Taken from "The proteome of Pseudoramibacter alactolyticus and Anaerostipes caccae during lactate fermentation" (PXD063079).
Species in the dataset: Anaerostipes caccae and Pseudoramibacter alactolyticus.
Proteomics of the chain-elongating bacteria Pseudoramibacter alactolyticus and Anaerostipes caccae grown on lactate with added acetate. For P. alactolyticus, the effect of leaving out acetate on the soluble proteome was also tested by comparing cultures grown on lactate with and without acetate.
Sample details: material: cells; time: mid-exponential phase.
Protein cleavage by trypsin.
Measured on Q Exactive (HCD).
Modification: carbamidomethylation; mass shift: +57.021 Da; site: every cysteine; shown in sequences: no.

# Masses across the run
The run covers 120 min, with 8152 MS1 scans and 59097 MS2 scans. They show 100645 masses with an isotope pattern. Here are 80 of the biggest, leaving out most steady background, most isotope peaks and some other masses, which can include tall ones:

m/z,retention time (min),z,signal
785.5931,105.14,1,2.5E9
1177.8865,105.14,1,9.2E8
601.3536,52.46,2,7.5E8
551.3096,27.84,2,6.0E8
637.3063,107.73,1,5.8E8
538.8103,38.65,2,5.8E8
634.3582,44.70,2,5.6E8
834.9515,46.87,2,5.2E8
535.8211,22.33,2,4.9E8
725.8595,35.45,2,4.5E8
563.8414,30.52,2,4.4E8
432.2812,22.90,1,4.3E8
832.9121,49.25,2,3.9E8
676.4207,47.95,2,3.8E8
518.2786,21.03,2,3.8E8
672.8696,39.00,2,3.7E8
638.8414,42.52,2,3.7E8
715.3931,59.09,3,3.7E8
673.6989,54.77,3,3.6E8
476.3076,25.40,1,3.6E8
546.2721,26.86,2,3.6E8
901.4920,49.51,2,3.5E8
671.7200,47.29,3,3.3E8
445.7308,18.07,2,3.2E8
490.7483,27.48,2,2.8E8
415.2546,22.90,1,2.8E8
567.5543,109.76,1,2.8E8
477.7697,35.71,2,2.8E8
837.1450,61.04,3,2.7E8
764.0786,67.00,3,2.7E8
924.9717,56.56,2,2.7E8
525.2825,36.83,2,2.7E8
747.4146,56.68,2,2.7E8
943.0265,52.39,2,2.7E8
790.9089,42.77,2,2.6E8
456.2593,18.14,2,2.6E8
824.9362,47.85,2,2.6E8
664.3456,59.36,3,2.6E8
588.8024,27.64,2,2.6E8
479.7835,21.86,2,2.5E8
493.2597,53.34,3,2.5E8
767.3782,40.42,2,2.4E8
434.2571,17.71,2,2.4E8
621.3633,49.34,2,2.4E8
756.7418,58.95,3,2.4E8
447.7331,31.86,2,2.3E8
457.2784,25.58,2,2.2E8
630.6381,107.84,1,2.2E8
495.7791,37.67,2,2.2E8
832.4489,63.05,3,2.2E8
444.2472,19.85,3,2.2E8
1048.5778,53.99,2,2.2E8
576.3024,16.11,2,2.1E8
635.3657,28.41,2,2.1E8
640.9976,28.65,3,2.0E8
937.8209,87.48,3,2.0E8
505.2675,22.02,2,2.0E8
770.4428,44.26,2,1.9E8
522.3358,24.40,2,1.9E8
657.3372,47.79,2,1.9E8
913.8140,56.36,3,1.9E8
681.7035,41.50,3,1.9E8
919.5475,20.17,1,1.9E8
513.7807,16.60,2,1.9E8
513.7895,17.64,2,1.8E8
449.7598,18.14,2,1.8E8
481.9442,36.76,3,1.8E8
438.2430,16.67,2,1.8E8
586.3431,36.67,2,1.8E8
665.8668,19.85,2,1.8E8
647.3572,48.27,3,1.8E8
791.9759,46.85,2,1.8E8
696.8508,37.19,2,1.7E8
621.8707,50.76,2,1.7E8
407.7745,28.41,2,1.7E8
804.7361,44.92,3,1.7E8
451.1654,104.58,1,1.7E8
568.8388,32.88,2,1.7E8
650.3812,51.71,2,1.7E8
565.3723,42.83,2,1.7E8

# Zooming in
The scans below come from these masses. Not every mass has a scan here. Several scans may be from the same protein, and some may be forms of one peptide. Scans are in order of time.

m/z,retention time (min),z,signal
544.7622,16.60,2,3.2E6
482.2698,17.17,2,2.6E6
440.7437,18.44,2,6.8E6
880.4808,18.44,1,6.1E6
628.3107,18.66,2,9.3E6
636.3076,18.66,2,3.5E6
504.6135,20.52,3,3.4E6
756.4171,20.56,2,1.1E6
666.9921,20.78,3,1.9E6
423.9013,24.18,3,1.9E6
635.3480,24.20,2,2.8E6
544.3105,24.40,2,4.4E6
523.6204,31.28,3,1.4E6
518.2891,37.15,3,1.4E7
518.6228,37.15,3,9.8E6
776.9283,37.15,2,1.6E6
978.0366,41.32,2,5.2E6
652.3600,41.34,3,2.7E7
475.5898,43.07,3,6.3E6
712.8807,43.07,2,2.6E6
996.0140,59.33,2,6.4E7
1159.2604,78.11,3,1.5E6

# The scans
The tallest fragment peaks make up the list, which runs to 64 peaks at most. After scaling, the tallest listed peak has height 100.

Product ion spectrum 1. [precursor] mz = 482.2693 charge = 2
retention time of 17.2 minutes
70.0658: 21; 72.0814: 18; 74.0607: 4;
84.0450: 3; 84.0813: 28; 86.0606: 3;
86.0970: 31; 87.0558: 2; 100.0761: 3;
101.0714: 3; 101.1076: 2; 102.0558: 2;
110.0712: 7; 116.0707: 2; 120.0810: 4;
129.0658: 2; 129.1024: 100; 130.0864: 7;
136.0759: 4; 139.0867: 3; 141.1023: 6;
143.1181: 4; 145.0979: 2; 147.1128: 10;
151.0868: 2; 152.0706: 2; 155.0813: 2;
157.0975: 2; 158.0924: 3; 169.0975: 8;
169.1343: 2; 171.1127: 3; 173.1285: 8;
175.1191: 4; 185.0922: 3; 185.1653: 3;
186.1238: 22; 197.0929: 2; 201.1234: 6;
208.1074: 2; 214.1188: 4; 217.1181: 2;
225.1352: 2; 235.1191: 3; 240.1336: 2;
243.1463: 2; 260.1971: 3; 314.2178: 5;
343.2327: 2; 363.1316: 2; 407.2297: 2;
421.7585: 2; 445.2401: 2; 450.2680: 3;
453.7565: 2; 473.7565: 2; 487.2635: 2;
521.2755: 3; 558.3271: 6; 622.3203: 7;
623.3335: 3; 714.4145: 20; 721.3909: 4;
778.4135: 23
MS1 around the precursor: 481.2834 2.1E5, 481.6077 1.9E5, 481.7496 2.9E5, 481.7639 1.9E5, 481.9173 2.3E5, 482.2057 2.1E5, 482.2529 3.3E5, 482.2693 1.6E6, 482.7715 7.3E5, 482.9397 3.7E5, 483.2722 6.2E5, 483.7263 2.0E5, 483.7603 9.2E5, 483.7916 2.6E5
Ranking:
  GKGVTNM[+15.9949]LK	0.99
Labelled peaks:
immonium V	72.08
immonium T	74.06
immonium K-NH3	84.08
immonium L/I	86.10
immonium N	87.06
immonium K	101.11
y(1)-H2O+	129.10
y(1)-NH3+	130.09
y(1)+	147.11
b(2)-NH3+	169.10
b(2)+	186.12
b(3)-H2O+	225.14
b(3)+	243.15
y(2)+	260.20
y(3)-CH4SO+	343.23
internal-TNM[+15.9949]	363.13
y(3)+	407.23
y(8)-CH4SO++	421.76
y(8)-NH3++	445.24
precursor-CH4SO++	450.27
y(8)++	453.76
precursor-NH3++	473.76
y(4)+	521.28
y(5)-CH4SO+	558.33
y(5)+	622.32
y(7)-CH4SO+	714.41
y(6)+	721.39
y(7)+	778.41

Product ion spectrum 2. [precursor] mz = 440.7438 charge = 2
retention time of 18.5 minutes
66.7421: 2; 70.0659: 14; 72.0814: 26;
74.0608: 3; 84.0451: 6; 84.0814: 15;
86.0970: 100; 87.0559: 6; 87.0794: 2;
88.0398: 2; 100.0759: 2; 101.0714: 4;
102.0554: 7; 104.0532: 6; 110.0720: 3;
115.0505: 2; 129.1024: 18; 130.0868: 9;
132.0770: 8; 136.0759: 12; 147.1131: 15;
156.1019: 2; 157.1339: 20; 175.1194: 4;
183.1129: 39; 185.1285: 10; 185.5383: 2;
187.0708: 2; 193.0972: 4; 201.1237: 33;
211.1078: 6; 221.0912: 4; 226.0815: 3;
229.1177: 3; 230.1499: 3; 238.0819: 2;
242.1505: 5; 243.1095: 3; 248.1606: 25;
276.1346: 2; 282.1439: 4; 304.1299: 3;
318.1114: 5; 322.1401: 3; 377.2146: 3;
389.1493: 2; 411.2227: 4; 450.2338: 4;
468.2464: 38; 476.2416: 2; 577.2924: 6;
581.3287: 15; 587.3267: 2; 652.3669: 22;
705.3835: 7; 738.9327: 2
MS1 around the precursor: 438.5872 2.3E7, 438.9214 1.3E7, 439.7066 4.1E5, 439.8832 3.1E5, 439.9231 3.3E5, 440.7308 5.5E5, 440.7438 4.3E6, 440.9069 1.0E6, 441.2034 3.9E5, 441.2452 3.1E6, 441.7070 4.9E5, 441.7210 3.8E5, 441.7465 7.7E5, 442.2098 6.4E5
Ranking:
  EVALGYTK	0.99
Labelled peaks:
immonium V	72.08
immonium T	74.06
immonium E-H2O	84.05
immonium K-NH3	84.08
immonium L/I	86.10
a(1)+	102.06
y(1)-H2O+	129.10
y(1)-NH3+	130.09
immonium Y	136.08
y(1)+	147.11
internal-AL-CO	157.13
internal-AL	185.13
internal-GY-CO	193.10
a(2)+	201.12
b(2)-H2O+	211.11
internal-GY	221.09
b(2)+	229.12
y(2)-H2O+	230.15
internal-ALG	242.15
y(2)+	248.16
b(3)-H2O+	282.14
internal-GYT-H2O	304.13
internal-GYT	322.14
y(3)+	411.22
y(4)-H2O+	450.23
y(4)+	468.25
y(5)+	581.33
y(6)+	652.37

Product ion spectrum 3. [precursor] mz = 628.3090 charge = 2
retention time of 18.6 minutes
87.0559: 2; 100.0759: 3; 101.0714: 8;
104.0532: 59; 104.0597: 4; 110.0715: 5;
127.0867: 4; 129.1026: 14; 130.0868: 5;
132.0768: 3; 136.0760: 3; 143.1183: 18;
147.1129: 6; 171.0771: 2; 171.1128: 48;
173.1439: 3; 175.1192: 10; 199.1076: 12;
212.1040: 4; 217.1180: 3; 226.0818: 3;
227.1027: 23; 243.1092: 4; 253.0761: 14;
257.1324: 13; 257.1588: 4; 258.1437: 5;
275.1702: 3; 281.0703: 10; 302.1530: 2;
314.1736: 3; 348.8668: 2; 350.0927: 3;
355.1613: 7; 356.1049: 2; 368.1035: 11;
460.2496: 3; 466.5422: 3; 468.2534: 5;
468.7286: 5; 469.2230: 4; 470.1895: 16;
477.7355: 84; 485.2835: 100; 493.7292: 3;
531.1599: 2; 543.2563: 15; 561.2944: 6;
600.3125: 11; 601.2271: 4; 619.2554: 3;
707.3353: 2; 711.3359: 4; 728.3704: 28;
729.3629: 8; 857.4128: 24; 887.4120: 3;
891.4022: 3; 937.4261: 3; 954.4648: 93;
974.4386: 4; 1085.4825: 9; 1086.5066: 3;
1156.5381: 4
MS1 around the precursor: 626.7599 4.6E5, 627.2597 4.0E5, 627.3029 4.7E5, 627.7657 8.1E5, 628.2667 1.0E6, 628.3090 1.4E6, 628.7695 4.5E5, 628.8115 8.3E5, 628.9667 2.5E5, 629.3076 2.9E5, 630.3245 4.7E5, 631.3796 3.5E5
Ranking:
  VAMPEQDPNVR	0.99
Labelled peaks:
immonium N	87.06
immonium Q	101.07
immonium M	104.05
a(2)+	143.12
b(2)+	171.11
y(1)+	175.12
internal-PE-CO	199.11
internal-PN	212.10
internal-PE	227.10
y(2)-NH3+	257.16
b(3)+	302.15
internal-PEQ	355.16
y(4)-NH3+	468.25
y(8)-H2O++	468.73
y(8)-NH3++	469.22
internal-PEQD	470.19
y(8)++	477.74
y(4)+	485.28
y(9)++	543.26
y(5)+	600.31
y(6)-NH3+	711.34
y(6)+	728.37
y(7)+	857.41
y(8)+	954.46
y(10)+	1156.54

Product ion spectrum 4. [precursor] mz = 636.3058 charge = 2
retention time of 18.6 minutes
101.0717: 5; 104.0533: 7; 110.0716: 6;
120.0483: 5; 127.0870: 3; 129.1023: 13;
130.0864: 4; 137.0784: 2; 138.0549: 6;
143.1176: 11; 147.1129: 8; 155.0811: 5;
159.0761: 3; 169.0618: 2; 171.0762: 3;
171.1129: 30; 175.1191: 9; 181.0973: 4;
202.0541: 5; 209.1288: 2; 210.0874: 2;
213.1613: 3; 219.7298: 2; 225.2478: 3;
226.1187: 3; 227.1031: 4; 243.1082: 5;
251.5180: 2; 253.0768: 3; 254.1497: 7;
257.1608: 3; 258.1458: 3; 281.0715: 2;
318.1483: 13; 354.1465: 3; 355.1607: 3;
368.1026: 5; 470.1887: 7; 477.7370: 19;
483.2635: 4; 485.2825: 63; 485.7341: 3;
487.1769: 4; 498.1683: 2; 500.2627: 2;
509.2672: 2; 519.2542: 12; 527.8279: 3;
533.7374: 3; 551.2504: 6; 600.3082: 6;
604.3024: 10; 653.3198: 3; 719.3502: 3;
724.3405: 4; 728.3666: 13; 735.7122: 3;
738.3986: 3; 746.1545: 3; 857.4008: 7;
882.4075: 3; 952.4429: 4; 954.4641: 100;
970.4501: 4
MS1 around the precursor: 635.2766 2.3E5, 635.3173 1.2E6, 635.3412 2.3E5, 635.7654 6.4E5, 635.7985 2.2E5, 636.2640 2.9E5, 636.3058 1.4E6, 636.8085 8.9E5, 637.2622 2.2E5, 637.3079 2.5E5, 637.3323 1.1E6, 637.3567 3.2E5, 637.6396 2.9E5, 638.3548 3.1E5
Compared with scan 3, this peptide measures about 15.99 Da heavier. Shared peaks include scan 3's b(2)+, y(1)+, y(4)+, y(5)+, y(6)+, y(7)+, y(8)+ and y(8)++. Moved by the same mass, divided by the ion's charge: scan 3's b(3)+ to 318.15, y(9)++ to 551.25.
Ranking:
  VAM[+15.9949]PEQDPNVR	0.99
Labelled peaks:
immonium Q	101.07
immonium M	104.05
a(2)+	143.12
b(2)+	171.11
y(1)+	175.12
internal-PE	227.10
b(3)-CH4SO+	254.15
y(2)-NH3+	257.16
b(3)+	318.15
internal-PEQ	355.16
internal-PEQD	470.19
y(8)++	477.74
y(4)+	485.28
y(9)-CH4SO++	519.25
y(9)++	551.25
y(5)+	600.31
precursor-CH4SO++	604.30
y(6)+	728.37
y(7)+	857.40
y(8)+	954.46

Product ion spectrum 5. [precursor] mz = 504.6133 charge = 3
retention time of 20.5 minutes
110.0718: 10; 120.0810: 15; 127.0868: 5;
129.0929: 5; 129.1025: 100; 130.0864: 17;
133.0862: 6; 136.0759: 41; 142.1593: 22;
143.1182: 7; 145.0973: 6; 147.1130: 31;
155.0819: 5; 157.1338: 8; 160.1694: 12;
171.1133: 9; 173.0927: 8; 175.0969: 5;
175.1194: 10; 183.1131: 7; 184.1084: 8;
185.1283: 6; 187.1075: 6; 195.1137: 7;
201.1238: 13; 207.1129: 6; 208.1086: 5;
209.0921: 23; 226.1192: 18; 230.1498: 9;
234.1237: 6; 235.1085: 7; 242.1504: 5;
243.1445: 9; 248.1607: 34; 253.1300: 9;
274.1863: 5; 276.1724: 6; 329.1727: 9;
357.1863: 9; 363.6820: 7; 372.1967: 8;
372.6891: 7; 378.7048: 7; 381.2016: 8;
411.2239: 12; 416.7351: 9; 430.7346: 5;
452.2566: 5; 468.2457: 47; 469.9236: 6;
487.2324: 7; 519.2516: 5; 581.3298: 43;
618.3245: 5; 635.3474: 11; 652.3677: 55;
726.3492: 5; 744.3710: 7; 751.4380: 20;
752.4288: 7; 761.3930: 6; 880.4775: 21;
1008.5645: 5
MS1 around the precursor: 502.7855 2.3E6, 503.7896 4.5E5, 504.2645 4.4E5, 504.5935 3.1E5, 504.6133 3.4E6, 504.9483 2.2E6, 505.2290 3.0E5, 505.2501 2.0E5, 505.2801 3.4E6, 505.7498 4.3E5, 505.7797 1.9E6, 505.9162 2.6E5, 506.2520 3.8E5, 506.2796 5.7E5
Compared with scan 2, the neutral mass is about 631.35 Da heavier. Recurring here: that scan's y(1)+, y(2)+, y(3)+, y(4)+, y(5)+ and y(6)+.
Ranking:
  NKNFKEVALGYTK	0.99
Labelled peaks:
immonium F	120.08
y(1)-H2O+	129.10
y(1)-NH3+	130.09
immonium Y	136.08
internal-VA-CO	143.12
y(1)+	147.11
internal-AL-CO	157.13
internal-VA	171.11
internal-AL	185.13
b(2)-NH3+	226.12
y(2)-H2O+	230.15
internal-ALG	242.15
b(2)+	243.14
y(2)+	248.16
internal-FK	276.17
b(3)+	357.19
b(6)-H2O++	372.20
b(6)-NH3++	372.69
b(6)++	381.20
y(3)+	411.22
b(7)++	430.73
y(4)+	468.25
b(4)-NH3+	487.23
y(5)+	581.33
y(11)++	635.35
y(6)+	652.37
b(6)-NH3+	744.37
y(7)+	751.44
b(6)+	761.39
y(8)+	880.48
y(9)+	1008.56

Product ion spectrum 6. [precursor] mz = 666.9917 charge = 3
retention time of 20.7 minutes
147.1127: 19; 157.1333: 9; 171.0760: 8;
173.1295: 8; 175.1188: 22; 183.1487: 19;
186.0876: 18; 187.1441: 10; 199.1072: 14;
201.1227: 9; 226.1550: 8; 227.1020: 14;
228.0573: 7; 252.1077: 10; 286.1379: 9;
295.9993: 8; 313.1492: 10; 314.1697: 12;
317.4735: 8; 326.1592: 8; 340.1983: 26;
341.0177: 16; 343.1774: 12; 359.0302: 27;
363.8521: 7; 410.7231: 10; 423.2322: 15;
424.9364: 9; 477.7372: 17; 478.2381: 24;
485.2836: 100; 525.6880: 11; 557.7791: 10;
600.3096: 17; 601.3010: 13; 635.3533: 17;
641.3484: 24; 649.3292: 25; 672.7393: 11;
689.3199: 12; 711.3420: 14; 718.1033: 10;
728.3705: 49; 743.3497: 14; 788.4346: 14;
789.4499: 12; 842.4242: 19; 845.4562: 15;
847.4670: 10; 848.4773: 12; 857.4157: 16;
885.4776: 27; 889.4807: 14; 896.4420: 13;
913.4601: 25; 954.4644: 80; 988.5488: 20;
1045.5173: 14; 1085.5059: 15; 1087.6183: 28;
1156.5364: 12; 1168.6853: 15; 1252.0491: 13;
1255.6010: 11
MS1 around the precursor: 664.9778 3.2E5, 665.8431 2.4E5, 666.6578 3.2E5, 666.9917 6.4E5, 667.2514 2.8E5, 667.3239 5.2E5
Ranking:
  ANMSPNKVAMPEQDPNVR at M+1	0.99
Labelled peaks:
y(1)+	175.12
b(2)+	186.09
internal-PE-CO	199.11
internal-PE	227.10
internal-PNK	340.20
y(8)++	477.74
y(8)++ M+1	478.24
y(4)+	485.28
y(5)+	600.31
internal-PNKVAM	641.35
y(6)-NH3+	711.34
y(6)+	728.37
b(7)+	743.35
b(8)+	842.42
y(7)+	857.42
b(9)-NH3+	896.44
b(9)+	913.46
y(8)+	954.46
y(9)+	1085.51
y(10)+	1156.54
y(11)+	1255.60

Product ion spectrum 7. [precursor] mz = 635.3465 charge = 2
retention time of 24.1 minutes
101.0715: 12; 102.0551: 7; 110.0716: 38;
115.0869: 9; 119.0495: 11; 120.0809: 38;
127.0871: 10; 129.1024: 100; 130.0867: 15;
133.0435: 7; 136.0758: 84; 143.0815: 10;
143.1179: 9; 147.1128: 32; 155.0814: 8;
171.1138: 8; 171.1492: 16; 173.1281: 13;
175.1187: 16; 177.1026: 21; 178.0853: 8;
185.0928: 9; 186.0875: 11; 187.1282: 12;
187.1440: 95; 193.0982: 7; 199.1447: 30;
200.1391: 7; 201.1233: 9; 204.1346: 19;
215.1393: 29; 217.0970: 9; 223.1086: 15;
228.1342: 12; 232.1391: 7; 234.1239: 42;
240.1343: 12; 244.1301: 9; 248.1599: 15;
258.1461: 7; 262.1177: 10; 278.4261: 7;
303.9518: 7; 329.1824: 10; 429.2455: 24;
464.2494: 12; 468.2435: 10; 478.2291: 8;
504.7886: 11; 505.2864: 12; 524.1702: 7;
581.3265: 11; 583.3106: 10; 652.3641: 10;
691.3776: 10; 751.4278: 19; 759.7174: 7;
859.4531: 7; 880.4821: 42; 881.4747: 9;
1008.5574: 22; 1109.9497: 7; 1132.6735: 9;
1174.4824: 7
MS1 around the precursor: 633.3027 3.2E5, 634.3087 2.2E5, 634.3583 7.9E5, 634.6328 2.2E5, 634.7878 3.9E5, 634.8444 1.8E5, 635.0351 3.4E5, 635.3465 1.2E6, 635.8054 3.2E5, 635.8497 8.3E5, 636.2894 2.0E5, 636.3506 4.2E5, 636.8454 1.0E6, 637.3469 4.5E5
Against scan 5, the neutral mass is about 242.14 Da lighter. Shared peaks include that scan's y(1)+, y(2)+, y(4)+, y(5)+, y(6)+, y(7)+ and y(8)+.
Ranking:
  NFKEVALGYTK	0.99
Labelled peaks:
immonium E	102.06
immonium F	120.08
y(1)-H2O+	129.10
y(1)-NH3+	130.09
immonium Y	136.08
y(1)+	147.11
a(2)+	234.12
y(2)+	248.16
b(2)+	262.12
y(4)+	468.24
y(9)++	504.79
y(9)++ M+1	505.29
y(5)+	581.33
y(6)+	652.36
y(7)+	751.43
y(8)+	880.48

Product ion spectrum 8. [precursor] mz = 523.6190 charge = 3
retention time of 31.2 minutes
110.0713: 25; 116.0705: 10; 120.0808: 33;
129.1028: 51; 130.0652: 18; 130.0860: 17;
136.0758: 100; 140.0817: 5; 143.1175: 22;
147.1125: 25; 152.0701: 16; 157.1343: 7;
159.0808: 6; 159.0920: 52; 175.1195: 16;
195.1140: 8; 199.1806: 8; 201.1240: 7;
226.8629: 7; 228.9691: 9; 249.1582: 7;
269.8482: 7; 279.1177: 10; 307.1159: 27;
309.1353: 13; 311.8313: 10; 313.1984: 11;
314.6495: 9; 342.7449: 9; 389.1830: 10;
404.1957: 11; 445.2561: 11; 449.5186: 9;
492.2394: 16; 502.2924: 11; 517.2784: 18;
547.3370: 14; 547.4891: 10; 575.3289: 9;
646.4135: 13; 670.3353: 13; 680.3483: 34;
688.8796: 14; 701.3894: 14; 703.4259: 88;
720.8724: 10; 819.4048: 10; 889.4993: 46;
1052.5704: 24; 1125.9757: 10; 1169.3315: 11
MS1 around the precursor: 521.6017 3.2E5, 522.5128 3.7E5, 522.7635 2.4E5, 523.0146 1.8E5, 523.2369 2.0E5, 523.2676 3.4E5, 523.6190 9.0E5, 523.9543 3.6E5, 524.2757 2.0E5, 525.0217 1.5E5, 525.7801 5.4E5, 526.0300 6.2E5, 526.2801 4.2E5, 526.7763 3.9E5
Ranking:
  KM[+15.9949]QLYWGVRPFK	0.99
Labelled peaks:
immonium F	120.08
y(1)-H2O+	129.10
y(1)-NH3+	130.09
immonium Y	136.08
y(1)+	147.11
immonium W	159.09
internal-GVR	313.20
internal-M[+15.9949]QL	389.18
b(3)+	404.20
y(7)++	445.26
b(4)+	517.28
y(4)+	547.34
y(5)+	646.41
b(5)+	680.35
y(11)-CH4SO++	688.88
y(6)+	703.43
y(11)++	720.87
y(7)+	889.50
y(8)+	1052.57

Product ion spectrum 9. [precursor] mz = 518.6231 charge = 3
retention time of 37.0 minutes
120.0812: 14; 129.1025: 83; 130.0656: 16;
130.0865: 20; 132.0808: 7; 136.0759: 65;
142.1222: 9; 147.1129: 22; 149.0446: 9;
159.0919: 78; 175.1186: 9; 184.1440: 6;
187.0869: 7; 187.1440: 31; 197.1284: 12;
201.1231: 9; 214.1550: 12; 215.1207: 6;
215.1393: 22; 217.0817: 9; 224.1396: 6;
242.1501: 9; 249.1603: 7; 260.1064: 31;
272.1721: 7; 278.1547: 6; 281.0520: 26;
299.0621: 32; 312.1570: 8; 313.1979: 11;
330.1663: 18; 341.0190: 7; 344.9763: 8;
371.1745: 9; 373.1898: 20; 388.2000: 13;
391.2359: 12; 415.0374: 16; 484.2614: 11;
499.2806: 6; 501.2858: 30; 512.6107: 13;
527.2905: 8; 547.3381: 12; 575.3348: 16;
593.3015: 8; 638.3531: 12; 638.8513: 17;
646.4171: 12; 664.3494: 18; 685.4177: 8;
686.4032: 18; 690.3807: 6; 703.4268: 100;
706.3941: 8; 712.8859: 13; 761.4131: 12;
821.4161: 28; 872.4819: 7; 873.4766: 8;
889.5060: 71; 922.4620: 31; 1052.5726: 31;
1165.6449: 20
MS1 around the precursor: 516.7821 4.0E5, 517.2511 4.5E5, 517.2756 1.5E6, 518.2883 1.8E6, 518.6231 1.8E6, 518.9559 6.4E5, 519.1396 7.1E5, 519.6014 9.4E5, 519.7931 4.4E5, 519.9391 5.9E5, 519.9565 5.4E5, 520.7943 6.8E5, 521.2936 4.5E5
Ranking:
  KMQLYWGVRPFK at M+1	0.99
Labelled peaks:
immonium F	120.08
y(1)-H2O+	129.10
y(1)-NH3+	130.09
immonium Y	136.08
y(1)+	147.11
immonium W	159.09
internal-QL-CO	214.16
internal-QL	242.15
internal-MQ	260.11
internal-GVR	313.20
b(3)-NH3+	371.17
internal-MQL	373.19
b(3)+	388.20
y(3)+	391.24
b(4)-NH3+	484.26
internal-WGVR	499.28
b(4)+	501.29
precursor-NH3+++	512.61
y(4)+	547.34
y(10)-NH3++	638.85
b(5)+	664.35
y(6)-NH3+	686.40
y(6)+	703.43
y(11)++	712.89
y(7)-NH3+	872.48
y(7)+	889.51
y(8)+	1052.57
y(9)+	1165.64

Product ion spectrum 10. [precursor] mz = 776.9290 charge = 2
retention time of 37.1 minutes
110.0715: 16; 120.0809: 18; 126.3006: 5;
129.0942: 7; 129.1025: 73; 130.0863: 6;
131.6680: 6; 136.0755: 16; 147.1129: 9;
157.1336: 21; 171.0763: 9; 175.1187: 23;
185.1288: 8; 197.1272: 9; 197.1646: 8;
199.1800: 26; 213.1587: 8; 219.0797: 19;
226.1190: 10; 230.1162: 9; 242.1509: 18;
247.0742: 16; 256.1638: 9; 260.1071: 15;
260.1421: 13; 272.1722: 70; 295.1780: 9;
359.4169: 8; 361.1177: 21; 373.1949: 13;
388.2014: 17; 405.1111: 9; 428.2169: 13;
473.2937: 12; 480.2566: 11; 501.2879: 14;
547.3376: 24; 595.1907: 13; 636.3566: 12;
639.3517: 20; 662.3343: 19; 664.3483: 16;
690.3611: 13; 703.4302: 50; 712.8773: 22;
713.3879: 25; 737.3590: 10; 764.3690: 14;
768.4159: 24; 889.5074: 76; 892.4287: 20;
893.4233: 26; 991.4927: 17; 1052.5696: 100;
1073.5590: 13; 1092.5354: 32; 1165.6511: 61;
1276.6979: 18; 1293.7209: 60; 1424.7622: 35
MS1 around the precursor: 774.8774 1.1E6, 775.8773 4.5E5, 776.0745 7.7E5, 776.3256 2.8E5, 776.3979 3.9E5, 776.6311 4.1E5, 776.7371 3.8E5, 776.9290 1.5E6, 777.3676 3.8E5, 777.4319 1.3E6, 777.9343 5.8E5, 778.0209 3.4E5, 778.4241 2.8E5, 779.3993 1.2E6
Relative to scan 8, the neutral mass is about 15.99 Da lighter. Recurring here: that scan's y(1)+, y(4)+, y(6)+, y(7)+ and y(8)+. Moved by the same mass, divided by the ion's charge: scan 8's b(3)+ to 388.20, b(4)+ to 501.29, b(5)+ to 664.35, y(11)++ to 712.88.
Ranking:
  KMQLYWGVRPFK	0.99
Labelled peaks:
immonium F	120.08
y(1)-H2O+	129.10
y(1)-NH3+	130.09
immonium Y	136.08
y(1)+	147.11
internal-QL	242.15
internal-MQ	260.11
b(2)+	260.14
b(3)+	388.20
a(4)+	473.29
b(4)+	501.29
y(4)+	547.34
a(5)+	636.36
b(5)+	664.35
y(6)+	703.43
y(11)++	712.88
precursor-NH3++	768.42
y(7)+	889.51
y(8)+	1052.57
y(9)+	1165.65
y(10)-NH3+	1276.70
y(10)+	1293.72
y(11)+	1424.76

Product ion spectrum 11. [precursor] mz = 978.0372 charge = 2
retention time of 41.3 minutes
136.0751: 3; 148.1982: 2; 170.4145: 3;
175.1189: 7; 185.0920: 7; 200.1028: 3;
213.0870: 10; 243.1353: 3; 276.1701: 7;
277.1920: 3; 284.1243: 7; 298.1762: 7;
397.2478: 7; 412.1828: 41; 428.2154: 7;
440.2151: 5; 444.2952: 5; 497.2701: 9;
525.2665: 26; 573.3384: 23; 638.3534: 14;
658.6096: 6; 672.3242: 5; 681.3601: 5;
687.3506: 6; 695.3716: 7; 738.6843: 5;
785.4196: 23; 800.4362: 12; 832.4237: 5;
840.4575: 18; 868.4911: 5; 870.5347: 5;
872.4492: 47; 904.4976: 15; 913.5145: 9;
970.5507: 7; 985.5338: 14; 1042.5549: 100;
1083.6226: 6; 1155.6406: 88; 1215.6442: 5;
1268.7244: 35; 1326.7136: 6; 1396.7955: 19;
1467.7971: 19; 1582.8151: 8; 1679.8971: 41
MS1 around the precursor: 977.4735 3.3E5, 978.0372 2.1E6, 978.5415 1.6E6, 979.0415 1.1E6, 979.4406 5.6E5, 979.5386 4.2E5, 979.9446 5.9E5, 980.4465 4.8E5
Ranking:
  FKPDAQIIGLSPDEAVVR	0.99
Labelled peaks:
y(1)+	175.12
internal-SP	185.09
internal-AQ	200.10
internal-PD	213.09
b(2)+	276.17
internal-PDA	284.12
internal-LSP	298.18
internal-PDAQ	412.18
internal-DAQI	428.22
y(4)+	444.30
internal-PDAQI	525.27
y(5)+	573.34
internal-PDAQII	638.35
b(6)+	687.35
y(7)+	785.42
b(7)+	800.44
y(16)++	840.46
y(8)+	872.45
y(17)++	904.50
b(8)+	913.51
b(9)+	970.55
y(9)+	985.53
y(10)+	1042.55
b(10)+	1083.62
y(11)+	1155.64
y(12)+	1268.72
y(13)+	1396.80
y(14)+	1467.80
b(15)+	1582.82
y(16)+	1679.90

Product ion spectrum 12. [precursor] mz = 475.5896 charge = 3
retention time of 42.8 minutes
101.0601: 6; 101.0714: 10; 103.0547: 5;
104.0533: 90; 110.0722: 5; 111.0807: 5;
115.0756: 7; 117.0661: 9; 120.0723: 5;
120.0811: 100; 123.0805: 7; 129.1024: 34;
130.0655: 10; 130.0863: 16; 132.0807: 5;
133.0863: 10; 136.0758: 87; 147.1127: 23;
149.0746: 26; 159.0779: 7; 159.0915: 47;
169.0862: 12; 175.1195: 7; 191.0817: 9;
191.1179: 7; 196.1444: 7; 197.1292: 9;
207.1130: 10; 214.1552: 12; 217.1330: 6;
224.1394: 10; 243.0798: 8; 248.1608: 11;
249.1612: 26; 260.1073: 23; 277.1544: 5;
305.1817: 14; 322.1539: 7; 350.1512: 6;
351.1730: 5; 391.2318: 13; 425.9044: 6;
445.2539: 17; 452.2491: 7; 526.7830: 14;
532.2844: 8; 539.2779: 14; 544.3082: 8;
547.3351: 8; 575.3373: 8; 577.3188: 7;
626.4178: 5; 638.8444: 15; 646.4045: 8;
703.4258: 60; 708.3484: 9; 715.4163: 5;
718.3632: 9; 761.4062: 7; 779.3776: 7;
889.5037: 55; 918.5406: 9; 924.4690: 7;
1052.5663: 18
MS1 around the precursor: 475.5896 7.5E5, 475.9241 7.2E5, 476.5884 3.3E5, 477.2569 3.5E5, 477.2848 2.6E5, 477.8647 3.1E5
Against scan 10, this peptide measures about 128.10 Da lighter. Recurring here: scan 10's y(1)+, y(4)+, y(6)+, y(7)+ and y(8)+. Shifted by that mass: that scan's b(3)+ to 260.11 (b(2)+ here).
Ranking:
  MQLYWGVRPFK	0.99
Labelled peaks:
immonium Q	101.07
immonium M	104.05
immonium F	120.08
y(1)-H2O+	129.10
y(1)-NH3+	130.09
immonium Y	136.08
y(1)+	147.11
immonium W	159.09
b(2)-NH3+	243.08
b(2)+	260.11
y(2)-NH3+	277.15
internal-YW-CO	322.15
internal-YW	350.15
y(3)+	391.23
y(7)++	445.25
y(8)++	526.78
y(4)+	547.34
y(10)-NH3++	638.84
y(5)+	646.40
y(6)+	703.43
y(7)+	889.50
y(8)+	1052.57

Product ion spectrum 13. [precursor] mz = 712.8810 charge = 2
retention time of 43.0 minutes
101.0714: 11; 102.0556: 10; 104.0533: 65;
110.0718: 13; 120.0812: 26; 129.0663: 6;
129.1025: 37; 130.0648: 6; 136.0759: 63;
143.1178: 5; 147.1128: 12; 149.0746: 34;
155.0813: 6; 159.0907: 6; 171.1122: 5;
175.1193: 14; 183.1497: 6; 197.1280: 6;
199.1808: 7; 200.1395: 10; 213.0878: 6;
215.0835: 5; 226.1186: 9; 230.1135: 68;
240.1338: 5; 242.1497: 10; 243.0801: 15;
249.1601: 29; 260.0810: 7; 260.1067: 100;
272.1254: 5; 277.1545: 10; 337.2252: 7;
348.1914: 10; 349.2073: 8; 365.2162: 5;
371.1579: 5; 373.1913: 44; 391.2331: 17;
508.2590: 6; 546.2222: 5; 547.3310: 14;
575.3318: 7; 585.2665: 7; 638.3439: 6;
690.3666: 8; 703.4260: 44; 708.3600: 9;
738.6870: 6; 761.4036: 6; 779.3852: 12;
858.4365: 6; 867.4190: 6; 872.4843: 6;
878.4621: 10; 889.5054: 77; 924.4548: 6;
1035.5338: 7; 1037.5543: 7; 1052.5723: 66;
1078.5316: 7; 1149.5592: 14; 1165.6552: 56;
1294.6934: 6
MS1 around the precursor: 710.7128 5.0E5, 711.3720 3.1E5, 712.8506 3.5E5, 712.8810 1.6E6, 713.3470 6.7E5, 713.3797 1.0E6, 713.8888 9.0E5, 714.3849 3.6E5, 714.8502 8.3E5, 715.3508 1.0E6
The same neutral mass as scan 12, in a different charge state and at about the same time. Recurring here: that scan's b(2)+, y(1)+, y(3)+, y(4)+, y(6)+, y(7)+ and y(8)+.
Ranking:
  MQLYWGVRPFK	0.99
Labelled peaks:
immonium Q	101.07
immonium M	104.05
immonium F	120.08
y(1)-H2O+	129.10
immonium Y	136.08
y(1)+	147.11
immonium W	159.09
internal-QL	242.15
b(2)-NH3+	243.08
b(2)+	260.11
y(2)-NH3+	277.15
b(3)+	373.19
y(3)+	391.23
y(4)+	547.33
y(6)+	703.43
y(7)-NH3+	872.48
y(7)+	889.51
y(8)-NH3+	1035.53
y(8)+	1052.57
y(9)+	1165.66
Probably co-isolated: LYAAEVAMEVTTK (2+, m/z 713.37): b(3)+ 348.19, y(3)+ 349.21, y(6)+ 708.36, y(8)+ 878.46

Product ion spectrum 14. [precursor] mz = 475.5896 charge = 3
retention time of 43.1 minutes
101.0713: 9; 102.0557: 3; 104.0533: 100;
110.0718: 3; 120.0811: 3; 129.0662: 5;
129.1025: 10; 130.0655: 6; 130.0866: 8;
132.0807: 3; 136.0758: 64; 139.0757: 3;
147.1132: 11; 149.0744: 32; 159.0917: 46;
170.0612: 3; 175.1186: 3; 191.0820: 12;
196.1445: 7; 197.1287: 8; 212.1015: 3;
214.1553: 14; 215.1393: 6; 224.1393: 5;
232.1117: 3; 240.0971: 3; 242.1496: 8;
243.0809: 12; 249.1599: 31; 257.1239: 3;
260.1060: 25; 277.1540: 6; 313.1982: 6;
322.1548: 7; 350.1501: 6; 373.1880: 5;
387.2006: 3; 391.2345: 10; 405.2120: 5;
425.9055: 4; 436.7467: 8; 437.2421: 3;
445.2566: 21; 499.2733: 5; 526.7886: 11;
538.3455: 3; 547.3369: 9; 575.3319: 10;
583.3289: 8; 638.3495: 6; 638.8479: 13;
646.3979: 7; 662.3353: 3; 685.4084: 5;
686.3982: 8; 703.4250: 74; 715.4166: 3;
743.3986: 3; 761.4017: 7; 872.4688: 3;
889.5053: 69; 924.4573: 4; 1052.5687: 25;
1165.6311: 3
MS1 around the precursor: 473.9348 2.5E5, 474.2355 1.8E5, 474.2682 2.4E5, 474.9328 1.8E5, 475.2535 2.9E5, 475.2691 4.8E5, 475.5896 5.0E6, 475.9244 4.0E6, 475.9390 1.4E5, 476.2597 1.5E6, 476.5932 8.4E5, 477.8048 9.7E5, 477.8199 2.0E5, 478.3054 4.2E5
The same precursor as scan 12 and at about the same time. Recurring here: that scan's y(3)+, y(4)+, y(5)+, y(6)+, y(7)+, y(7)++, y(8)+ and y(8)++.
Ranking:
  MQLYWGVRPFK	0.99
Labelled peaks:
immonium Q	101.07
immonium M	104.05
immonium F	120.08
y(1)-H2O+	129.10
y(1)-NH3+	130.09
immonium Y	136.08
y(1)+	147.11
immonium W	159.09
internal-QL-CO	214.16
a(2)+	232.11
internal-QL	242.15
b(2)-NH3+	243.08
b(2)+	260.11
y(2)-NH3+	277.15
internal-GVR	313.20
internal-YW-CO	322.15
internal-YW	350.15
b(3)+	373.19
y(3)+	391.23
internal-QLY	405.21
y(7)-NH3++	436.75
y(7)++	445.26
y(8)++	526.79
y(4)+	547.34
y(9)++	583.33
y(10)-NH3++	638.85
y(5)+	646.40
y(6)-NH3+	686.40
y(6)+	703.43
y(7)+	889.51
y(8)+	1052.57

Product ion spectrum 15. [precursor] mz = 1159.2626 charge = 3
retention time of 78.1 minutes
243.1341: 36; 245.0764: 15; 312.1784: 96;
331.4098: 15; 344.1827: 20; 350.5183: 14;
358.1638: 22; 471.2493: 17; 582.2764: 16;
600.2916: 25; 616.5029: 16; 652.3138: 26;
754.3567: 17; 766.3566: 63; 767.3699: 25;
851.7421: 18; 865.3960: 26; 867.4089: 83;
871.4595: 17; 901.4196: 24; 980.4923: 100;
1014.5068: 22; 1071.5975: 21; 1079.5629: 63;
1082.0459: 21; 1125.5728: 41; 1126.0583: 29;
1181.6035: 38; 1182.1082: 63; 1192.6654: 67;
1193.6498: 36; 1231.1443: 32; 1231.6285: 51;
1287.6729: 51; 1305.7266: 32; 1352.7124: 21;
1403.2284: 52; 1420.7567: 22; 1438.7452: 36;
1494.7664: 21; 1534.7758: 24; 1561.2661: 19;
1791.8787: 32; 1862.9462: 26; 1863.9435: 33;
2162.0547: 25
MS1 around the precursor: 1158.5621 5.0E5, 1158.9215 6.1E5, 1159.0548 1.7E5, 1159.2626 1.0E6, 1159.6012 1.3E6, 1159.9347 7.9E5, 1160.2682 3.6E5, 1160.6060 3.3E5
Ranking:
  ELLDEATEIVLSADLAQEN[+0.9840]DILVLTGGGPADHR	0.50
  ELLDEATEIVLSADLAQ[+0.9840]ENDILVLTGGGPADHR	0.30
  ELLDEATEIVLSADLAQENDILVLTGGGPADHR at M+1	0.10
Labelled peaks for the leading candidate:
b(2)+	243.13
internal-DE	245.08
y(2)+	312.18
internal-TEI	344.18
internal-LDE	358.16
b(4)+	471.25
b(5)-H2O+	582.28
b(5)+	600.29
y(6)+	652.31
b(7)-H2O+	754.36
y(8)+	766.36
y(9)+	867.41
b(8)+	901.42
y(10)+	980.49
b(9)+	1014.51
y(11)+	1079.56
y(21)++	1082.05
y(22)++	1125.57
y(23)++	1182.11
y(12)+	1192.67
y(24)++	1231.63
y(13)+	1305.73
y(26)++	1352.71
y(27)++	1403.23
y(14)+	1420.76
y(28)++	1438.75
y(29)-NH3++	1494.77
y(18)+	1863.94

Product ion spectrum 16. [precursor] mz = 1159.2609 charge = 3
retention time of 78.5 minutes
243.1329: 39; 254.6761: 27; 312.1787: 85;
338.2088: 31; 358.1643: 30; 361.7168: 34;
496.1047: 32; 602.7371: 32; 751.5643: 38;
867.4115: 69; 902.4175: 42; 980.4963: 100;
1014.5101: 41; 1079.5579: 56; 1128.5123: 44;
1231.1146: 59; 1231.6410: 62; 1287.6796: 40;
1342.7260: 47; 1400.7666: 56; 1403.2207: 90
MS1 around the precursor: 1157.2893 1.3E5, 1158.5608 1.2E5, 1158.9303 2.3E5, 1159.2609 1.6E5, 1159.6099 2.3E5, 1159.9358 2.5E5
Ranking:
  ELLDEATEIVLSADLAQENDILVLTGGGPADHR at M+1	0.35
  ELLDEATEIVLSADLAQEN[+0.9840]DILVLTGGGPADHR	0.20
  ELLDEATEIVLSADLAQ[+0.9840]ENDILVLTGGGPADHR	0.05
Labelled peaks for the leading candidate:
b(2)+	243.13
y(2)+	312.18
b(3)-H2O+	338.21
internal-LDE	358.16
y(9)+	867.41
y(10)+	980.50
b(9)+	1014.51
y(11)+	1079.56
y(24)++	1231.11
y(25)++	1287.68

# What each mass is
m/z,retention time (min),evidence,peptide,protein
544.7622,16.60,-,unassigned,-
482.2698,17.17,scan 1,GKGVTNM[+15.9949]LK,pyk
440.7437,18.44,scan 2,EVALGYTK,gltA
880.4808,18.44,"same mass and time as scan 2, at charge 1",EVALGYTK,gltA
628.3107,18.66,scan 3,VAMPEQDPNVR,gltA
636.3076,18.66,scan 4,VAM[+15.9949]PEQDPNVR,gltA
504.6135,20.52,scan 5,NKNFKEVALGYTK,gltA
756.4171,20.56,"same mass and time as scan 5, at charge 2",NKNFKEVALGYTK,gltA
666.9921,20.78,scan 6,ANMSPNKVAMPEQDPNVR at M+1,gltA
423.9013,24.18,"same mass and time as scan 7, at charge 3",NFKEVALGYTK,gltA
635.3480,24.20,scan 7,NFKEVALGYTK,gltA
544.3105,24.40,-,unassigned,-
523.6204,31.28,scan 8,KM[+15.9949]QLYWGVRPFK,pyk
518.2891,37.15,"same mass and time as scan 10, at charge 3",KMQLYWGVRPFK,pyk
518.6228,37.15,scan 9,KMQLYWGVRPFK at M+1,pyk
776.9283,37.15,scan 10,KMQLYWGVRPFK,pyk
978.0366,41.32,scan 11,FKPDAQIIGLSPDEAVVR,pyk
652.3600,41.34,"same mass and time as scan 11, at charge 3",FKPDAQIIGLSPDEAVVR,pyk
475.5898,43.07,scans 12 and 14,MQLYWGVRPFK,pyk
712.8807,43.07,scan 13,MQLYWGVRPFK,pyk
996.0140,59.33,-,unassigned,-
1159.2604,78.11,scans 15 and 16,ELLDEATEIVLSADLAQEN[+0.9840]DILVLTGGGPADHR (uncertain),pyk

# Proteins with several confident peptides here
- Scans 1, 8, 9, 10, 11, 12, 13, 14 and 15: 5 peptides of Pyruvate kinase (pyk, B0M9Z8, Anaerostipes caccae). These scans cover residues 398-427 and 436-477 of its 483 residues. Scan 16 may belong here too.
- Scans 2, 3, 4, 5, 6 and 7: 5 peptides of Glutamate synthase (NADPH), homotetrameric (gltA, B0MGB5, Anaerostipes caccae). These scans cover residues 2-32 of its 462 residues.